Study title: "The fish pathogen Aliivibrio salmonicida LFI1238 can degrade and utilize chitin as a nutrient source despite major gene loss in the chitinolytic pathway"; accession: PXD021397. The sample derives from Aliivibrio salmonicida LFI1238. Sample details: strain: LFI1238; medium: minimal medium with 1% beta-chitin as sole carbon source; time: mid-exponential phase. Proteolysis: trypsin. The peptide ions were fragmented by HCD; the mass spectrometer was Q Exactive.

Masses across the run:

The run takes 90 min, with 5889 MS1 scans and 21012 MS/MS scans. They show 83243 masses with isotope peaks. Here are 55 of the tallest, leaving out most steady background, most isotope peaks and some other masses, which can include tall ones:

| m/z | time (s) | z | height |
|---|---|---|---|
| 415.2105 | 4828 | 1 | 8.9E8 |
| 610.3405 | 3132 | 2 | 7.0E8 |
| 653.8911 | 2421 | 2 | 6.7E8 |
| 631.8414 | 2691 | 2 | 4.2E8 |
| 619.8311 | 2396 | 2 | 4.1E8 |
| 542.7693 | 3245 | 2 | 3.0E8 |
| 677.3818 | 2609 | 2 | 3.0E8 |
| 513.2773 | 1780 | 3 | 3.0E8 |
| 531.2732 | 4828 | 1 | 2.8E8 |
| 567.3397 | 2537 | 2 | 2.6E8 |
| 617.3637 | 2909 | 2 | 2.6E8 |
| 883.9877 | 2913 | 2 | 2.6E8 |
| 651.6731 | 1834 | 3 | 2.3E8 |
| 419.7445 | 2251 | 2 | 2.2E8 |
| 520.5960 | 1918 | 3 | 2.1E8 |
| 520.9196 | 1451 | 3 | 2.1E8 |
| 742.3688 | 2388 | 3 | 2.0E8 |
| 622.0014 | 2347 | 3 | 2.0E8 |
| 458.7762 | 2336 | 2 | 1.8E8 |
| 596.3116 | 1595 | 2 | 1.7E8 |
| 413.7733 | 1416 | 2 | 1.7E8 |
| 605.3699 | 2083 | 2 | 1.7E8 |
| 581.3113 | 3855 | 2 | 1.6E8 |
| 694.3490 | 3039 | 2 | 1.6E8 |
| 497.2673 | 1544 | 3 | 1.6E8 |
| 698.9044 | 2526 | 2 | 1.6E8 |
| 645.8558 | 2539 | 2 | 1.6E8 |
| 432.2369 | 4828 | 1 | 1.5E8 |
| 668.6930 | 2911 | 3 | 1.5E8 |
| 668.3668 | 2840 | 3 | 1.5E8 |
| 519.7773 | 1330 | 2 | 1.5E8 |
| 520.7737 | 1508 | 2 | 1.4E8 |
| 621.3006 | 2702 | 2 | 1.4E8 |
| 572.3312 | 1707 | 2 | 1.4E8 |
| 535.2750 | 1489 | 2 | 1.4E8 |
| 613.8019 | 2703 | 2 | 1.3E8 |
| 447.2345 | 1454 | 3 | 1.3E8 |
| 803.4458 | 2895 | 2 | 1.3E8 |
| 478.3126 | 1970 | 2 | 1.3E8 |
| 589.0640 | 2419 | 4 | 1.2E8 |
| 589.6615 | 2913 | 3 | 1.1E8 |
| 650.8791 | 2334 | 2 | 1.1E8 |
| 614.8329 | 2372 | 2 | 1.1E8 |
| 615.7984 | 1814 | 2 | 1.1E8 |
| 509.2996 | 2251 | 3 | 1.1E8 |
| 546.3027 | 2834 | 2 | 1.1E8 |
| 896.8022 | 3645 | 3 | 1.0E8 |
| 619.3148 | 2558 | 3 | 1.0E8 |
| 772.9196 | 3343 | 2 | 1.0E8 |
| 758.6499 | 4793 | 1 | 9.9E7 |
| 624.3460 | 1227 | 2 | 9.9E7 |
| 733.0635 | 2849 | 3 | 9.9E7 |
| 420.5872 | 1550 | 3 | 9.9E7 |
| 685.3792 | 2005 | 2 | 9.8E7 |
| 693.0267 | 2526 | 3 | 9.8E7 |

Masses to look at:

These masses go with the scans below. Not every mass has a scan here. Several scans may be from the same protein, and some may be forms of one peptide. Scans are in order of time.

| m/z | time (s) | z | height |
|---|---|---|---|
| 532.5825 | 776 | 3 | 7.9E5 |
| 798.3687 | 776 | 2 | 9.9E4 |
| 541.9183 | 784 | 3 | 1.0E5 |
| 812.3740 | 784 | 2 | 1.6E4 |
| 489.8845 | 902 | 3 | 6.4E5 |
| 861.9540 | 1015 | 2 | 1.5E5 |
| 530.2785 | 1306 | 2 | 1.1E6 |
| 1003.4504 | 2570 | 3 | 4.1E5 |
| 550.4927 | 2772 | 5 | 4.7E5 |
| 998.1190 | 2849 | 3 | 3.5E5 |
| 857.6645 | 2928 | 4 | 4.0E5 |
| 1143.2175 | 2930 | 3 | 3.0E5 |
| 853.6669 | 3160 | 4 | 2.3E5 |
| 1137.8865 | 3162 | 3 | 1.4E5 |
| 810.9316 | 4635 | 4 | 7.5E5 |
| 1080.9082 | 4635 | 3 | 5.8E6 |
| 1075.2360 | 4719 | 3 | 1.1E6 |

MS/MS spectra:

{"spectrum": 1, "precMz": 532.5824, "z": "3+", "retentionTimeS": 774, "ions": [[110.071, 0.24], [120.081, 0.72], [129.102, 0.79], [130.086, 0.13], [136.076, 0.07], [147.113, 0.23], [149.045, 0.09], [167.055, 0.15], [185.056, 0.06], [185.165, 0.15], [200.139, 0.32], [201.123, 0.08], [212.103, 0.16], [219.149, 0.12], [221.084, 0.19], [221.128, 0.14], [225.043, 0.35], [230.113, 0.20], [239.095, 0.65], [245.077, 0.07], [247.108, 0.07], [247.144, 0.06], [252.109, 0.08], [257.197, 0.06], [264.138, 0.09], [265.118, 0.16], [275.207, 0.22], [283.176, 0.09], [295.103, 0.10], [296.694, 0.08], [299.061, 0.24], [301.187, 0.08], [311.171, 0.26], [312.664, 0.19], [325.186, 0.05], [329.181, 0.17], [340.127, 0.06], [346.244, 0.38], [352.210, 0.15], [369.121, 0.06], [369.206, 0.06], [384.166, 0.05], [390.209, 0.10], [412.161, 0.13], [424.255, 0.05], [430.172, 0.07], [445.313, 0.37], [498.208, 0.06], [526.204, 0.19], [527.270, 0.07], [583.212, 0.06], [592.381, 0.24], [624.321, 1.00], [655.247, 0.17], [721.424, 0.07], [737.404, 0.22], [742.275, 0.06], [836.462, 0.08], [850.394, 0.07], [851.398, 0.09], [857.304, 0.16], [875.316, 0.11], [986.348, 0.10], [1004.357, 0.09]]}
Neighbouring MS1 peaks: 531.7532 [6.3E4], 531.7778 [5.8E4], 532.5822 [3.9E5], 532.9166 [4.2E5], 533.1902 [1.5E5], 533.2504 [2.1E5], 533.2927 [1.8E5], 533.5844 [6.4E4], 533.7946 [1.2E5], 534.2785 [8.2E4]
Match: EYHNESDEFVAKK, probability 99%
Protein: Triosephosphate isomerase (tpiA, B6EPI8)
What each peak is: 110.071 -> imm H | 120.081 -> imm F | 129.102 -> y1-H2O | 130.086 -> y1-NH3 | 136.076 -> imm Y | 147.113 -> y1 | 257.197 -> y2-H2O | 265.118 -> a2 | 275.207 -> y2 | 296.694 -> y5^2 | 346.244 -> y3 | 352.210 -> y6-H2O^2 | 412.161 -> b3-H2O | 430.172 -> b3 | 445.313 -> y4 | 526.204 -> b4-H2O | 592.381 -> y5 | 655.247 -> b5-H2O | 721.424 -> y6 | 742.275 -> b6-H2O | 857.304 -> b7-H2O | 875.316 -> b7 | 986.348 -> b8-H2O | 1004.357 -> b8
Probable second peptide in the scan: GATVLPHGTGR, charge 2, m/z 533.29; its peaks: 230.113 -> b3 | 329.181 -> b4 | 390.209 -> y4 | 527.270 -> y5 | 624.321 -> y6 | 737.404 -> y7

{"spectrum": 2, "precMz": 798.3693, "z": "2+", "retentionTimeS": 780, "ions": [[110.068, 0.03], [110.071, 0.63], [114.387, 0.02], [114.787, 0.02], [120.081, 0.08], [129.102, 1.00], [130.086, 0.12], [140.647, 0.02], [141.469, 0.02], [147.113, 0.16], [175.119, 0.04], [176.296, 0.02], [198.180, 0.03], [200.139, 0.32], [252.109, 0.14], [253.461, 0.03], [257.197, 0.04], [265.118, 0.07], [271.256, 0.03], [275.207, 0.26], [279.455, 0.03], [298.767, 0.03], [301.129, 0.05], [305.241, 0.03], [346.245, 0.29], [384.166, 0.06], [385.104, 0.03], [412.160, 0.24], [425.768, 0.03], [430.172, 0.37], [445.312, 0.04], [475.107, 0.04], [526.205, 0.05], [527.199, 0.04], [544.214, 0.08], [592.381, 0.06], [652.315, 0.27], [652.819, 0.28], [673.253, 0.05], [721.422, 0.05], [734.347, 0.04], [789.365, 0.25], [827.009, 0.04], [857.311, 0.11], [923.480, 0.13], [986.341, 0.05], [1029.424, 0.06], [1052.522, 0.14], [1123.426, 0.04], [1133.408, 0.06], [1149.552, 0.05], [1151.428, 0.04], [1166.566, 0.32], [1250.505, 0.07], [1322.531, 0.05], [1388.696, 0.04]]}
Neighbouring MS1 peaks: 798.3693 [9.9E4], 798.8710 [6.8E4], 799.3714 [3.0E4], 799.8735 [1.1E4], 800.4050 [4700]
The same neutral mass as scan 1, at another charge and at about the same time. The peaks in common include that scan's b3, y1, y2, y3, y4, y5 and y6.
Match: EYHNESDEFVAKK, probability 99%
Protein: Triosephosphate isomerase (tpiA, B6EPI8)
What each peak is: 110.071 -> imm H | 120.081 -> imm F | 129.102 -> y1-H2O | 130.086 -> y1-NH3 | 147.113 -> y1 | 200.139 -> AK internal | 252.109 -> HN internal | 257.197 -> y2-H2O | 265.118 -> a2 | 275.207 -> y2 | 301.129 -> YH internal | 346.245 -> y3 | 412.160 -> b3-H2O | 430.172 -> b3 | 445.312 -> y4 | 526.205 -> b4-H2O | 544.214 -> b4 | 592.381 -> y5 | 652.315 -> y11^2 | 652.819 -> y11^2+i | 673.253 -> b5 | 721.422 -> y6 | 789.365 -> prec-H2O^2 | 857.311 -> b7-H2O | 923.480 -> y8 | 986.341 -> b8-H2O | 1052.522 -> y9 | 1123.426 -> a9 | 1133.408 -> b9-H2O | 1151.428 -> b9 | 1166.566 -> y10 | 1250.505 -> b10

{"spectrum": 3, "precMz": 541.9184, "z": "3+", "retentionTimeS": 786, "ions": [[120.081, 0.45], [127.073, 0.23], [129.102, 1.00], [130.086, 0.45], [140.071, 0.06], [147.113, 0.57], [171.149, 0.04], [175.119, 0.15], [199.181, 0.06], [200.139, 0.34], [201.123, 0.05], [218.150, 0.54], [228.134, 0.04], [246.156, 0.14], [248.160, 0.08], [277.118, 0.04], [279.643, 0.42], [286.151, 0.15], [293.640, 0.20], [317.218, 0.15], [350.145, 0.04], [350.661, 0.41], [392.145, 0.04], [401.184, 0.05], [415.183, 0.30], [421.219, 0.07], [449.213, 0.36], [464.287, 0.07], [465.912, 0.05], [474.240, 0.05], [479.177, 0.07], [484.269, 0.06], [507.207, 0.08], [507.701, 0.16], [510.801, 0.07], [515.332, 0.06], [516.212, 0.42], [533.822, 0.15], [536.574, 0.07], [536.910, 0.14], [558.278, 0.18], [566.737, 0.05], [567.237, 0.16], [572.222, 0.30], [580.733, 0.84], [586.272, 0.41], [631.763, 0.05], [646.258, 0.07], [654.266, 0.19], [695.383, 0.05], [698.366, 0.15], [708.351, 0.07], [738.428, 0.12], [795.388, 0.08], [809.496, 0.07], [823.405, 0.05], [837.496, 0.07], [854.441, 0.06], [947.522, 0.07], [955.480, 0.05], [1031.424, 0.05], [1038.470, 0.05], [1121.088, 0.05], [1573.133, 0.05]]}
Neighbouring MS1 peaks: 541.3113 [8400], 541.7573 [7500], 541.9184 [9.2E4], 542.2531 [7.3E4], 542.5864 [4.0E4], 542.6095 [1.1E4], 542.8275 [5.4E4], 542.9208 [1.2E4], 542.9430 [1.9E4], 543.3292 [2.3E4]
Match: REYHNESDEFVAK, probability 99%
Protein: Triosephosphate isomerase (tpiA, B6EPI8)
What each peak is: 120.081 -> imm F | 129.102 -> y1-H2O | 130.086 -> y1-NH3 | 147.113 -> y1 | 200.139 -> y2-H2O | 201.123 -> y2-NH3 | 218.150 -> y2 | 277.118 -> EF internal | 286.151 -> b2 | 293.640 -> b4^2 | 317.218 -> y3 | 350.661 -> b5^2 | 392.145 -> DEF internal | 415.183 -> b6^2 | 421.219 -> a3 | 449.213 -> b3 | 464.287 -> y4 | 479.177 -> SDEF internal | 507.207 -> b8-H2O^2 | 507.701 -> b8-NH3^2 | 516.212 -> b8^2 | 558.278 -> a4 | 572.222 -> b9-NH3^2 | 580.733 -> b9^2 | 586.272 -> b4 | 654.266 -> b10^2 | 708.351 -> y6 | 795.388 -> y7 | 1031.424 -> b8 | 1038.470 -> y9

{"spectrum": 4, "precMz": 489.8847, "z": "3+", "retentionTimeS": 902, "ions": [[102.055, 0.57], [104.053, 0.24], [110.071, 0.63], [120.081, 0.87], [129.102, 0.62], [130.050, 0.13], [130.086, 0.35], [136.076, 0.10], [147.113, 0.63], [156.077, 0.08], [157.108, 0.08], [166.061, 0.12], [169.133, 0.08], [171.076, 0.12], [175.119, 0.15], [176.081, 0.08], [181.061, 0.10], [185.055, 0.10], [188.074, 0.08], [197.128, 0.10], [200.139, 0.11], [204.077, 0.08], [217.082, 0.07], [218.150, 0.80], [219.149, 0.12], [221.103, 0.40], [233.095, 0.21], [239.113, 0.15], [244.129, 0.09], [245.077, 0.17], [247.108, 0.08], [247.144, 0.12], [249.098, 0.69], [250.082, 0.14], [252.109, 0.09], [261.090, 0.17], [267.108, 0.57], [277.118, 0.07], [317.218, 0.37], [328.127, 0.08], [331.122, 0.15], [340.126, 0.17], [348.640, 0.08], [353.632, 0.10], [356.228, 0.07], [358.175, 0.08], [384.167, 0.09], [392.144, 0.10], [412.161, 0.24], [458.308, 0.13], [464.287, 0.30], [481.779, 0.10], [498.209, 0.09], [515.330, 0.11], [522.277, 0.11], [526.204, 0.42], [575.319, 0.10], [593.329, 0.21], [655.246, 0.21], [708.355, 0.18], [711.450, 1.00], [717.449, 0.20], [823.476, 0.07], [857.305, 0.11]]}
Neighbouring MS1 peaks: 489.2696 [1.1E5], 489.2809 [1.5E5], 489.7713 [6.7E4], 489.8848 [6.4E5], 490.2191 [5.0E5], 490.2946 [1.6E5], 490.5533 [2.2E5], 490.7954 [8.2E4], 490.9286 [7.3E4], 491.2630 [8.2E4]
Relative to scan 2, this peptide measures about 128.09 Da lighter. The peaks in common include scan 2's y1. Shifted by that mass: scan 2's y3 to 218.150 (y2 here), y4 to 317.218 (y3 here), y5 to 464.287 (y4 here), y6 to 593.329 (y5 here).
Match: EYHNESDEFVAK, probability 70% or EHYNESDEFVAK, probability 25%
Two adjacent residues could be the other way round.
Protein: Triosephosphate isomerase (tpiA, B6EPI8), if the peptide is right
What each peak is (best match): 102.055 -> a1 | 110.071 -> imm H | 120.081 -> imm F | 129.102 -> y1-H2O | 130.086 -> y1-NH3 | 136.076 -> imm Y | 147.113 -> y1 | 200.139 -> y2-H2O | 217.082 -> ES internal | 218.150 -> y2 | 219.149 -> FV-CO internal | 245.077 -> DE internal | 247.144 -> FV internal | 252.109 -> HN internal | 277.118 -> EF internal | 317.218 -> y3 | 328.127 -> b5-H2O^2 | 331.122 -> NES internal | 392.144 -> DEF internal | 412.161 -> b3-H2O | 464.287 -> y4 | 526.204 -> b4-H2O | 575.319 -> y5-H2O | 593.329 -> y5 | 655.246 -> b5-H2O | 708.355 -> y6 | 857.305 -> b7-H2O

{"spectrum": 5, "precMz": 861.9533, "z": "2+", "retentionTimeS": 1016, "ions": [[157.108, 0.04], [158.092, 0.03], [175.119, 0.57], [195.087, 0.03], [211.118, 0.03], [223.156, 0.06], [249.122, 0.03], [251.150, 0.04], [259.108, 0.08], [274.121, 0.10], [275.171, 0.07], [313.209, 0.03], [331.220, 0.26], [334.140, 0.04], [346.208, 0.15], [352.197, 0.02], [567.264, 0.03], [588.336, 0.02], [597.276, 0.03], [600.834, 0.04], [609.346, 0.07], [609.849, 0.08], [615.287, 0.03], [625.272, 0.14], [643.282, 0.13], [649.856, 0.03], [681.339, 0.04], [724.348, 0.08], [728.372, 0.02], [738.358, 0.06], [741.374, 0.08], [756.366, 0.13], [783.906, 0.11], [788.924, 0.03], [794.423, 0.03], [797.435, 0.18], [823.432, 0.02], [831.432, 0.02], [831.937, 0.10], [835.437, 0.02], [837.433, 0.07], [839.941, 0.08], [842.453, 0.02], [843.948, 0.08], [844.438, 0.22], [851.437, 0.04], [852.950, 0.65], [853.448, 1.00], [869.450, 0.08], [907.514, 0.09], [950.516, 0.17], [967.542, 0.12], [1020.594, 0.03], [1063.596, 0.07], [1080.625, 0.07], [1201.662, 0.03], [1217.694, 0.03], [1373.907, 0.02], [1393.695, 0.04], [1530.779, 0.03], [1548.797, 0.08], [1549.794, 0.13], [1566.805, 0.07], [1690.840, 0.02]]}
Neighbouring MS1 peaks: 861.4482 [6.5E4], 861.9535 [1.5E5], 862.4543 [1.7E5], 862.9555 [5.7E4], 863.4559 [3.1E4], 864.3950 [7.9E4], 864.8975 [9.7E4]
Match: EFGATHIIIGHSERR, probability 99%
Protein: Triosephosphate isomerase (tpiA, B6EPI8)
What each peak is: 157.108 -> y1-H2O | 158.092 -> y1-NH3 | 175.119 -> y1 | 195.087 -> GH internal | 223.156 -> HI-CO internal | 249.122 -> a2 | 251.150 -> HI internal | 259.108 -> b2-H2O | 313.209 -> y2-H2O | 331.220 -> y2 | 334.140 -> b3 | 352.197 -> THI internal | 600.834 -> y10-NH3^2 | 609.346 -> y10^2 | 609.849 -> y10^2+i | 615.287 -> a6 | 625.272 -> b6-H2O | 643.282 -> b6 | 724.348 -> y6-NH3 | 728.372 -> a7 | 738.358 -> b7-H2O | 741.374 -> y6 | 756.366 -> b7 | 788.924 -> y14-NH3^2 | 797.435 -> y14^2 | 837.433 -> y7-NH3 | 851.437 -> b8-H2O | 852.950 -> prec-H2O^2 | 853.448 -> prec-NH3^2 | 869.450 -> b8 | 950.516 -> y8-NH3 | 967.542 -> y8 | 1063.596 -> y9-NH3 | 1080.625 -> y9 | 1217.694 -> y10 | 1530.779 -> b14-H2O | 1548.797 -> b14 | 1549.794 -> b14+i

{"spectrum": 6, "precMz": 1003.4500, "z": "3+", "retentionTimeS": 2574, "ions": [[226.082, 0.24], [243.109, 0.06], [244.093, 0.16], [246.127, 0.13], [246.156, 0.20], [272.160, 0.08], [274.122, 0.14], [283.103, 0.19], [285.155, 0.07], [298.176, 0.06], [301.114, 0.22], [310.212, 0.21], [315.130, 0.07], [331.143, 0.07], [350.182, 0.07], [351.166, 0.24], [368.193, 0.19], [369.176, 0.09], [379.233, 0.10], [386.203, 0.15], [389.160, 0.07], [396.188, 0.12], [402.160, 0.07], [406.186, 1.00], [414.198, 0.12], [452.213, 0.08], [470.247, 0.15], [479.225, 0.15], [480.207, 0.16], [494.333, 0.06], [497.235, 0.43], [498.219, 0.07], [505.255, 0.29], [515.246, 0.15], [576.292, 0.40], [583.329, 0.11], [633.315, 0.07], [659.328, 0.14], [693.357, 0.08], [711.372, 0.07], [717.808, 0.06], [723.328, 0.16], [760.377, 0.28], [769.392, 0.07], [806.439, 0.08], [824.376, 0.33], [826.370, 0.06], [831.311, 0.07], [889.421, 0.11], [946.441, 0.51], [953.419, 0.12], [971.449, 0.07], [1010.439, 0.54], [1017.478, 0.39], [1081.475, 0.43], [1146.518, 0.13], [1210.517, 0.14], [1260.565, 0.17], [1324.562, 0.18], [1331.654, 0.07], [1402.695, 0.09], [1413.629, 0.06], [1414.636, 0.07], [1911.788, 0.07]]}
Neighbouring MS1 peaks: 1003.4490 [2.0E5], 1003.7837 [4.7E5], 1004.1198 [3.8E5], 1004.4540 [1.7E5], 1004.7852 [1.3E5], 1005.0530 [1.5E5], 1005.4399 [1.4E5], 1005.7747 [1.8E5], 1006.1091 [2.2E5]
Match: ENGLTPVLC[+57.0215]IGESDAQNEAGETM[+15.9949]AVC[+57.0215]AR, probability 99%
Protein: Triosephosphate isomerase (tpiA, B6EPI8)
What each peak is: 226.082 -> b2-H2O | 243.109 -> QN internal | 244.093 -> b2 | 246.127 -> LC[+57.0215]-CO internal | 246.156 -> y2 | 272.160 -> GLT internal | 274.122 -> LC[+57.0215] internal | 283.103 -> b3-H2O | 285.155 -> NGL internal | 298.176 -> TPV internal | 301.114 -> b3 | 310.212 -> PVL internal | 315.130 -> DAQ internal | 331.143 -> C[+57.0215]IG internal | 386.203 -> a4 | 389.160 -> y3-NH3 | 396.188 -> b4-H2O | 402.160 -> SDAQ internal | 406.186 -> y3 | 414.198 -> b4 | 470.247 -> PVLC[+57.0215] internal | 497.235 -> b5-H2O | 498.219 -> b5-NH3 | 505.255 -> y4 | 515.246 -> b5 | 576.292 -> y5 | 583.329 -> PVLC[+57.0215]I internal | 659.328 -> y6-CH4SO | 693.357 -> b7-H2O | 711.372 -> b7 | 717.808 -> y13-H2O^2 | 723.328 -> y6 | 760.377 -> y7-CH4SO | 806.439 -> b8-H2O | 824.376 -> y7 | 889.421 -> y8-CH4SO | 946.441 -> y9-CH4SO | 953.419 -> y8 | 1010.439 -> y9 | 1017.478 -> y10-CH4SO | 1081.475 -> y10 | 1146.518 -> y11-CH4SO | 1210.517 -> y11 | 1260.565 -> y12-CH4SO | 1324.562 -> y12 | 1911.788 -> y18

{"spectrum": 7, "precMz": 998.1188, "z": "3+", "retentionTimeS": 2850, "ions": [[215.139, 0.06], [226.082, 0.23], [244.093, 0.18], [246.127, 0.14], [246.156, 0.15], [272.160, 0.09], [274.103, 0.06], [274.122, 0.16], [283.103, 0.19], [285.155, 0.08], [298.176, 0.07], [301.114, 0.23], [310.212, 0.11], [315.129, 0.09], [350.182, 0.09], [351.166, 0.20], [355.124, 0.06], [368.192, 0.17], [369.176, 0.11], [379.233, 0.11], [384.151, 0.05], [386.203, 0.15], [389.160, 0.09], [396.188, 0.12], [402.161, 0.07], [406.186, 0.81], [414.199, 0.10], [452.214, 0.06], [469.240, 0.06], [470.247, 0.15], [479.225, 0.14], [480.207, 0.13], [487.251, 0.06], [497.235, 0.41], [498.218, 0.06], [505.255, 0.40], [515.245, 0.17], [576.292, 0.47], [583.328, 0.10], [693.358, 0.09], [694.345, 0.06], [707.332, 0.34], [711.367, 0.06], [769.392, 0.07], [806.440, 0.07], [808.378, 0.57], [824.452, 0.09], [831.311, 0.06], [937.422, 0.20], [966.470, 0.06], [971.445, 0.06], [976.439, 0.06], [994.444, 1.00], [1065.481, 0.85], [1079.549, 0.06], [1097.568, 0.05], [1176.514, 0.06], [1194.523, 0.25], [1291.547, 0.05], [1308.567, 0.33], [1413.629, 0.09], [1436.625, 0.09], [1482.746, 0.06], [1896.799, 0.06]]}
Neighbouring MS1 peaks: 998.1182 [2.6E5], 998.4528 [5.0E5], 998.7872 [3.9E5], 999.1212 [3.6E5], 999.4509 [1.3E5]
Against scan 6, the neutral mass is about 15.99 Da lighter. Shared peaks include that scan's b3, b4, b5, b7, y2, y3, y4 and y5. Moved by the same mass: scan 6's y6 to 707.332, y7 to 808.378, y8 to 937.422, y9 to 994.444, y10 to 1065.481.
Match: ENGLTPVLC[+57.0215]IGESDAQNEAGETMAVC[+57.0215]AR, probability 99%
Protein: Triosephosphate isomerase (tpiA, B6EPI8)
What each peak is: 215.139 -> LT internal | 226.082 -> b2-H2O | 244.093 -> b2 | 246.127 -> LC[+57.0215]-CO internal | 246.156 -> y2 | 272.160 -> GLT internal | 274.103 -> GES internal | 274.122 -> LC[+57.0215] internal | 283.103 -> b3-H2O | 285.155 -> NGL internal | 298.176 -> TPV internal | 301.114 -> b3 | 310.212 -> PVL internal | 315.129 -> DAQ internal | 386.203 -> a4 | 389.160 -> y3-NH3 | 396.188 -> b4-H2O | 402.161 -> SDAQ internal | 406.186 -> y3 | 414.199 -> b4 | 487.251 -> a5 | 497.235 -> b5-H2O | 498.218 -> b5-NH3 | 505.255 -> y4 | 515.245 -> b5 | 576.292 -> y5 | 583.328 -> PVLC[+57.0215]I internal | 693.358 -> b7-H2O | 694.345 -> b7-NH3 | 707.332 -> y6 | 711.367 -> b7 | 806.440 -> b8-H2O | 808.378 -> y7 | 824.452 -> b8 | 937.422 -> y8 | 966.470 -> b9-H2O | 976.439 -> y9-H2O | 994.444 -> y9 | 1065.481 -> y10 | 1079.549 -> b10-H2O | 1097.568 -> b10 | 1176.514 -> y11-H2O | 1194.523 -> y11 | 1291.547 -> y12-NH3 | 1308.567 -> y12 | 1436.625 -> y13

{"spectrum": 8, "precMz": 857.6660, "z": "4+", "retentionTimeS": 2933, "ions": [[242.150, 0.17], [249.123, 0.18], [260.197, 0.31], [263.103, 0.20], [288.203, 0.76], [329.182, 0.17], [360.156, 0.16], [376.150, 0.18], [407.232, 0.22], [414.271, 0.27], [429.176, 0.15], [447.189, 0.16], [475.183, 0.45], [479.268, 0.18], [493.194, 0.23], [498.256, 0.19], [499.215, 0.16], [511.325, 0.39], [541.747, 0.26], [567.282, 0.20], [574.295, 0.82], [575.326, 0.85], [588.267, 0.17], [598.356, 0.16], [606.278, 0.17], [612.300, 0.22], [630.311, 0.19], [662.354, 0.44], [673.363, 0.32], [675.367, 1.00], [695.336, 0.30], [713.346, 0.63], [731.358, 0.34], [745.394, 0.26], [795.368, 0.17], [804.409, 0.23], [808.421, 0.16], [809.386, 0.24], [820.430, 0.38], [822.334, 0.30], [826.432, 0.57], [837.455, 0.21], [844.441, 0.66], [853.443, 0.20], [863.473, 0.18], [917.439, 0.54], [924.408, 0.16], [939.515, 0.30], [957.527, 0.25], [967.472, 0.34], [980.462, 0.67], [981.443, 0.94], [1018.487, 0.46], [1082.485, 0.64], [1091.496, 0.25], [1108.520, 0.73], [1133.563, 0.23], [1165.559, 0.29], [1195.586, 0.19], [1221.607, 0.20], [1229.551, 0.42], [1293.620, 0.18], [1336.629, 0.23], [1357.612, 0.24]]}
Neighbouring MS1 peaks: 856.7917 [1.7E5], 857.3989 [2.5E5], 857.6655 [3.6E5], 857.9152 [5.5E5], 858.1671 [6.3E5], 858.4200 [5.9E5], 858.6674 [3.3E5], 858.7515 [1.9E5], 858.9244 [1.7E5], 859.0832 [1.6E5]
Match: TLTEAGSAIILGAQNSDLNNSGAFTGDM[+15.9949]SPAM[+15.9949]LK, probability 90%
Protein: Triosephosphate isomerase (tpiA, B6EPI8)
What each peak is: 242.150 -> LGA internal | 260.197 -> y2 | 329.182 -> GSAI internal | 407.232 -> y3 | 414.271 -> y4-CH4SO | 498.256 -> b5-H2O | 511.325 -> y5-CH4SO | 541.747 -> y10^2 | 575.326 -> y5 | 598.356 -> y6-CH4SO | 606.278 -> y11-H2O^2 | 662.354 -> y6 | 713.346 -> b8-H2O | 731.358 -> b8 | 745.394 -> y7-CH4SO | 809.386 -> y7 | 826.432 -> b9-H2O | 844.441 -> b9 | 917.439 -> y9-CH4SO | 924.408 -> y8 | 939.515 -> b10-H2O | 957.527 -> b10 | 981.443 -> y9 | 1018.487 -> y10-CH4SO | 1082.485 -> y10 | 1165.559 -> y11-CH4SO | 1229.551 -> y11 | 1293.620 -> y13-CH4SO | 1357.612 -> y13

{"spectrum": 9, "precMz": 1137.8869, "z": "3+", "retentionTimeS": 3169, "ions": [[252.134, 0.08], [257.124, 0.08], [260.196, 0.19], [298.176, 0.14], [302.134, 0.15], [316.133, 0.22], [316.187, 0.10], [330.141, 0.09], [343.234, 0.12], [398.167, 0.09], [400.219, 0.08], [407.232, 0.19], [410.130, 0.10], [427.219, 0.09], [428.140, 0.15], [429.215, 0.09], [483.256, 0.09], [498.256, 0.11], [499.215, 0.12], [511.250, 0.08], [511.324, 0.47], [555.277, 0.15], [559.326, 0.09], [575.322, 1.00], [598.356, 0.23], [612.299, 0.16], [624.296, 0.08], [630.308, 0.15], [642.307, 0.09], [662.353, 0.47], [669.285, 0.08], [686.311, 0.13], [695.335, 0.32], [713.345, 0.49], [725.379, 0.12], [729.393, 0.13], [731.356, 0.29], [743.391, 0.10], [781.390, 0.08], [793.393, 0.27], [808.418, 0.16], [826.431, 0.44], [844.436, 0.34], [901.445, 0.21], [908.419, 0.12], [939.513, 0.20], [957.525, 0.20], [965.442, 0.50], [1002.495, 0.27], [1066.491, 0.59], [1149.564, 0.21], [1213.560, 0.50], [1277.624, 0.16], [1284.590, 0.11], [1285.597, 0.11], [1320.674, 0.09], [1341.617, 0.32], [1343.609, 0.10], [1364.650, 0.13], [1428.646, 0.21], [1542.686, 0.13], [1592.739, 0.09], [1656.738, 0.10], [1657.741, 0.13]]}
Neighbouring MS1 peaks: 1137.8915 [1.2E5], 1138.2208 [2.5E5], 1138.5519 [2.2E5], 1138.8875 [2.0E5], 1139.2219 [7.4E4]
Against scan 8, the neutral mass is about 16.00 Da lighter. Shared peaks include scan 8's b8, b9, b10, y2, y3, y5 and y6. Shifted by that mass: scan 8's y7 to 793.393, y8 to 908.419, y9 to 965.442, y10 to 1066.491, y11 to 1213.560.
Match: TLTEAGSAIILGAQNSDLNNSGAFTGDMSPAM[+15.9949]LK, probability 99%
Protein: Triosephosphate isomerase (tpiA, B6EPI8)
What each peak is: 257.124 -> GAQ internal | 260.196 -> y2 | 298.176 -> b3-H2O | 302.134 -> TEA internal | 316.133 -> MSP internal | 316.187 -> b3 | 330.141 -> QNS internal | 343.234 -> y3-CH4SO | 407.232 -> y3 | 427.219 -> b4-H2O | 429.215 -> PAM[+15.9949]L internal | 498.256 -> b5-H2O | 511.324 -> y5-CH4SO | 555.277 -> b6-H2O | 575.322 -> y5 | 598.356 -> y6-CH4SO | 642.307 -> b7-H2O | 662.353 -> y6 | 713.345 -> b8-H2O | 729.393 -> y7-CH4SO | 731.356 -> b8 | 793.393 -> y7 | 826.431 -> b9-H2O | 844.436 -> b9 | 901.445 -> y9-CH4SO | 908.419 -> y8 | 939.513 -> b10-H2O | 957.525 -> b10 | 965.442 -> y9 | 1002.495 -> y10-CH4SO | 1066.491 -> y10 | 1149.564 -> y11-CH4SO | 1213.560 -> y11 | 1277.624 -> y13-CH4SO | 1284.590 -> y12 | 1285.597 -> y12+i | 1341.617 -> y13 | 1364.650 -> y14-CH4SO | 1428.646 -> y14 | 1542.686 -> y15 | 1592.739 -> y16-CH4SO | 1656.738 -> y16 | 1657.741 -> y16+i

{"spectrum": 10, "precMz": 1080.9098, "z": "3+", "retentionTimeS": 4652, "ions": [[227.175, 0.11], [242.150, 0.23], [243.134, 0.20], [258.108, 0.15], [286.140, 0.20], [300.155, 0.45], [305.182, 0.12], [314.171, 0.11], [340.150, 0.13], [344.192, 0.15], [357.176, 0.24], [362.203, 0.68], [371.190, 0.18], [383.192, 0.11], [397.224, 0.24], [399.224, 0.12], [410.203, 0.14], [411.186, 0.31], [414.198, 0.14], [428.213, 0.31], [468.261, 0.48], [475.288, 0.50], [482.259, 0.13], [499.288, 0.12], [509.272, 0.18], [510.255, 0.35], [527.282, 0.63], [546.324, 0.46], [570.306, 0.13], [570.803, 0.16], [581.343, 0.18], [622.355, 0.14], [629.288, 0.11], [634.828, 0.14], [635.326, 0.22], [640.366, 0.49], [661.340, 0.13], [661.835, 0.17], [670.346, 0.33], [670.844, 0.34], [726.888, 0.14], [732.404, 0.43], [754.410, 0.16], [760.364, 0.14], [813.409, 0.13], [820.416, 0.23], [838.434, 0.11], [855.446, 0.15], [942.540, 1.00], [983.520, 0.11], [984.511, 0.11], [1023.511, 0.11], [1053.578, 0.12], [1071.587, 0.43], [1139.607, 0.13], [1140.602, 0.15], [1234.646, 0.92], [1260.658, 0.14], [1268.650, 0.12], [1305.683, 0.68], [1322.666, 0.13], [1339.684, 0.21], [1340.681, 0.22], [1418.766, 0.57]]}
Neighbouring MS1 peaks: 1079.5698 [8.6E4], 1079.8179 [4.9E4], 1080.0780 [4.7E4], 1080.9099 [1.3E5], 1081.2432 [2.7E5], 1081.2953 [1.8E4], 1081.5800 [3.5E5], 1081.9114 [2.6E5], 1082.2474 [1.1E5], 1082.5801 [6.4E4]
Match: QLDAVINTQGVEALEGAIIAYEPIWAIGTGK, probability 99%
Protein: Triosephosphate isomerase (tpiA, B6EPI8)
What each peak is: 227.175 -> II internal | 242.150 -> b2 | 243.134 -> LE internal | 258.108 -> EGA internal | 286.140 -> DAV internal | 300.155 -> LDA internal | 305.182 -> y3 | 314.171 -> EAL internal | 340.150 -> b3-NH3 | 344.192 -> y4-H2O | 357.176 -> b3 | 362.203 -> y4 | 371.190 -> ALEG internal | 397.224 -> PIW internal | 399.224 -> LDAV internal | 410.203 -> b4-H2O | 411.186 -> b4-NH3 | 414.198 -> QGVE internal | 428.213 -> b4 | 468.261 -> PIWA internal | 475.288 -> y5 | 499.288 -> a5 | 509.272 -> b5-H2O | 510.255 -> b5-NH3 | 527.282 -> b5 | 546.324 -> y6 | 581.343 -> PIWAI internal | 622.355 -> b6-H2O | 640.366 -> b6 | 732.404 -> y7 | 754.410 -> b7 | 838.434 -> b8-NH3 | 942.540 -> y9 | 983.520 -> b9 | 1023.511 -> b10-NH3 | 1053.578 -> y10-H2O | 1071.587 -> y10 | 1139.607 -> b11 | 1140.602 -> b11+i | 1234.646 -> y11 | 1268.650 -> b12 | 1305.683 -> y12 | 1322.666 -> b13-NH3 | 1339.684 -> b13 | 1340.681 -> b13+i | 1418.766 -> y13

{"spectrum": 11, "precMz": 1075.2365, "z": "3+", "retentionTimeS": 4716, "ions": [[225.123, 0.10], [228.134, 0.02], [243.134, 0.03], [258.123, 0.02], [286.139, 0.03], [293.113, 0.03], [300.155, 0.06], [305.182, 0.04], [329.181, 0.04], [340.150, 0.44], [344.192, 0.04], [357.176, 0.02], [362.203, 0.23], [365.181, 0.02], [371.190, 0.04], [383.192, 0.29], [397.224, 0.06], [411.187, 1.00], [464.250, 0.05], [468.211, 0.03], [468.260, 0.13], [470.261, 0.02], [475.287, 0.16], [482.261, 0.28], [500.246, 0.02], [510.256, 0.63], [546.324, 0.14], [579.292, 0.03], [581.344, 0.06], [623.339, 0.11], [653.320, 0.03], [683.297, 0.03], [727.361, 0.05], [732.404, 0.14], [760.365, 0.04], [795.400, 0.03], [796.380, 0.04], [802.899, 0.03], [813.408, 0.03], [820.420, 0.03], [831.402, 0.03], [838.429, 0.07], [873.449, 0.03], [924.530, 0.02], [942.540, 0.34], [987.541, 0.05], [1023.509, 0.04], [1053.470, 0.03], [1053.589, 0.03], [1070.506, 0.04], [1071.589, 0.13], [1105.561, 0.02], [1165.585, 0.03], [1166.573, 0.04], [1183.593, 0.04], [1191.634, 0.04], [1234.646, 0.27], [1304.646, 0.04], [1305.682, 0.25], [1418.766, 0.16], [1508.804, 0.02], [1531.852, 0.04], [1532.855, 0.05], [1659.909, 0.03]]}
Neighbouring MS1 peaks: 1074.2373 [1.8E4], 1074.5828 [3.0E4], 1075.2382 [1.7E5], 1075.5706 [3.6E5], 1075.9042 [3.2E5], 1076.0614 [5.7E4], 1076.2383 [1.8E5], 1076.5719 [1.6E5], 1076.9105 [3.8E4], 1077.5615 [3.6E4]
Compared with scan 10, this peptide measures about 17.02 Da lighter. The peaks in common include that scan's y5, y6, y7, y9, y10, y11, y12 and y13. Moved by the same mass: that scan's b2 to 225.123, b3 to 340.150, b4 to 411.187, b5 to 510.256, b6 to 623.339.
Match: [-17.0265]-QLDAVINTQGVEALEGAIIAYEPIWAIGTGK, probability 99%
Protein: Triosephosphate isomerase (tpiA, B6EPI8)
What each peak is: 225.123 -> b2 | 228.134 -> IN internal | 243.134 -> LE internal | 258.123 -> WA internal | 286.139 -> DAV internal | 293.113 -> YE internal | 300.155 -> LDA internal | 305.182 -> y3 | 329.181 -> INT internal | 340.150 -> b3 | 344.192 -> y4-H2O | 357.176 -> GVEA internal | 362.203 -> y4 | 371.190 -> ALEG internal | 383.192 -> a4 | 397.224 -> PIW internal | 411.187 -> b4 | 468.260 -> PIWA internal | 475.287 -> y5 | 482.261 -> a5 | 510.256 -> b5 | 546.324 -> y6 | 581.344 -> PIWAI internal | 623.339 -> b6 | 732.404 -> y7 | 820.420 -> b8-H2O | 838.429 -> b8 | 924.530 -> y9-H2O | 942.540 -> y9 | 1023.509 -> b10 | 1071.589 -> y10 | 1105.561 -> b11-NH3 | 1234.646 -> y11 | 1304.646 -> b13-H2O | 1305.682 -> y12 | 1418.766 -> y13 | 1531.852 -> y14 | 1532.855 -> y14+i | 1659.909 -> y16

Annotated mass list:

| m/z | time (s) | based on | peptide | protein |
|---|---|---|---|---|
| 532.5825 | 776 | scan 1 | EYHNESDEFVAKK | tpiA |
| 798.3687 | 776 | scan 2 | EYHNESDEFVAKK | tpiA |
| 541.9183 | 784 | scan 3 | REYHNESDEFVAK | tpiA |
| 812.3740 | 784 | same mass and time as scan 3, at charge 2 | REYHNESDEFVAK | tpiA |
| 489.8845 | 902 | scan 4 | EYHNESDEFVAK (uncertain) | tpiA, if the peptide is right |
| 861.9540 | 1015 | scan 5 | EFGATHIIIGHSERR | tpiA |
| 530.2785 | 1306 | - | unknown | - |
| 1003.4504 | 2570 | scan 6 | ENGLTPVLC[+57.0215]IGESDAQNEAGETM[+15.9949]AVC[+57.0215]AR | tpiA |
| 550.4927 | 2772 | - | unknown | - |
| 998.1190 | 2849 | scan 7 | ENGLTPVLC[+57.0215]IGESDAQNEAGETMAVC[+57.0215]AR | tpiA |
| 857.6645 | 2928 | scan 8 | TLTEAGSAIILGAQNSDLNNSGAFTGDM[+15.9949]SPAM[+15.9949]LK | tpiA |
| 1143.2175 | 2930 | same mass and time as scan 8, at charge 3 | TLTEAGSAIILGAQNSDLNNSGAFTGDM[+15.9949]SPAM[+15.9949]LK | tpiA |
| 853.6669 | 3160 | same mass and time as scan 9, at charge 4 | TLTEAGSAIILGAQNSDLNNSGAFTGDMSPAM[+15.9949]LK | tpiA |
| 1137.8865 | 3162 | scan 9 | TLTEAGSAIILGAQNSDLNNSGAFTGDMSPAM[+15.9949]LK | tpiA |
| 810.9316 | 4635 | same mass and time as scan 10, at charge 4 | QLDAVINTQGVEALEGAIIAYEPIWAIGTGK | tpiA |
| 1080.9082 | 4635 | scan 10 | QLDAVINTQGVEALEGAIIAYEPIWAIGTGK | tpiA |
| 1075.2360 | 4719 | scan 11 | [-17.0265]-QLDAVINTQGVEALEGAIIAYEPIWAIGTGK | tpiA |

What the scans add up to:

- Scans 1, 2, 3, 5, 6, 7, 8, 9, 10 and 11: 6 peptides of Triosephosphate isomerase (tpiA, B6EPI8). These scans cover residues 53-114 and 120-178 of its 256 residues. Scan 4 may belong here too.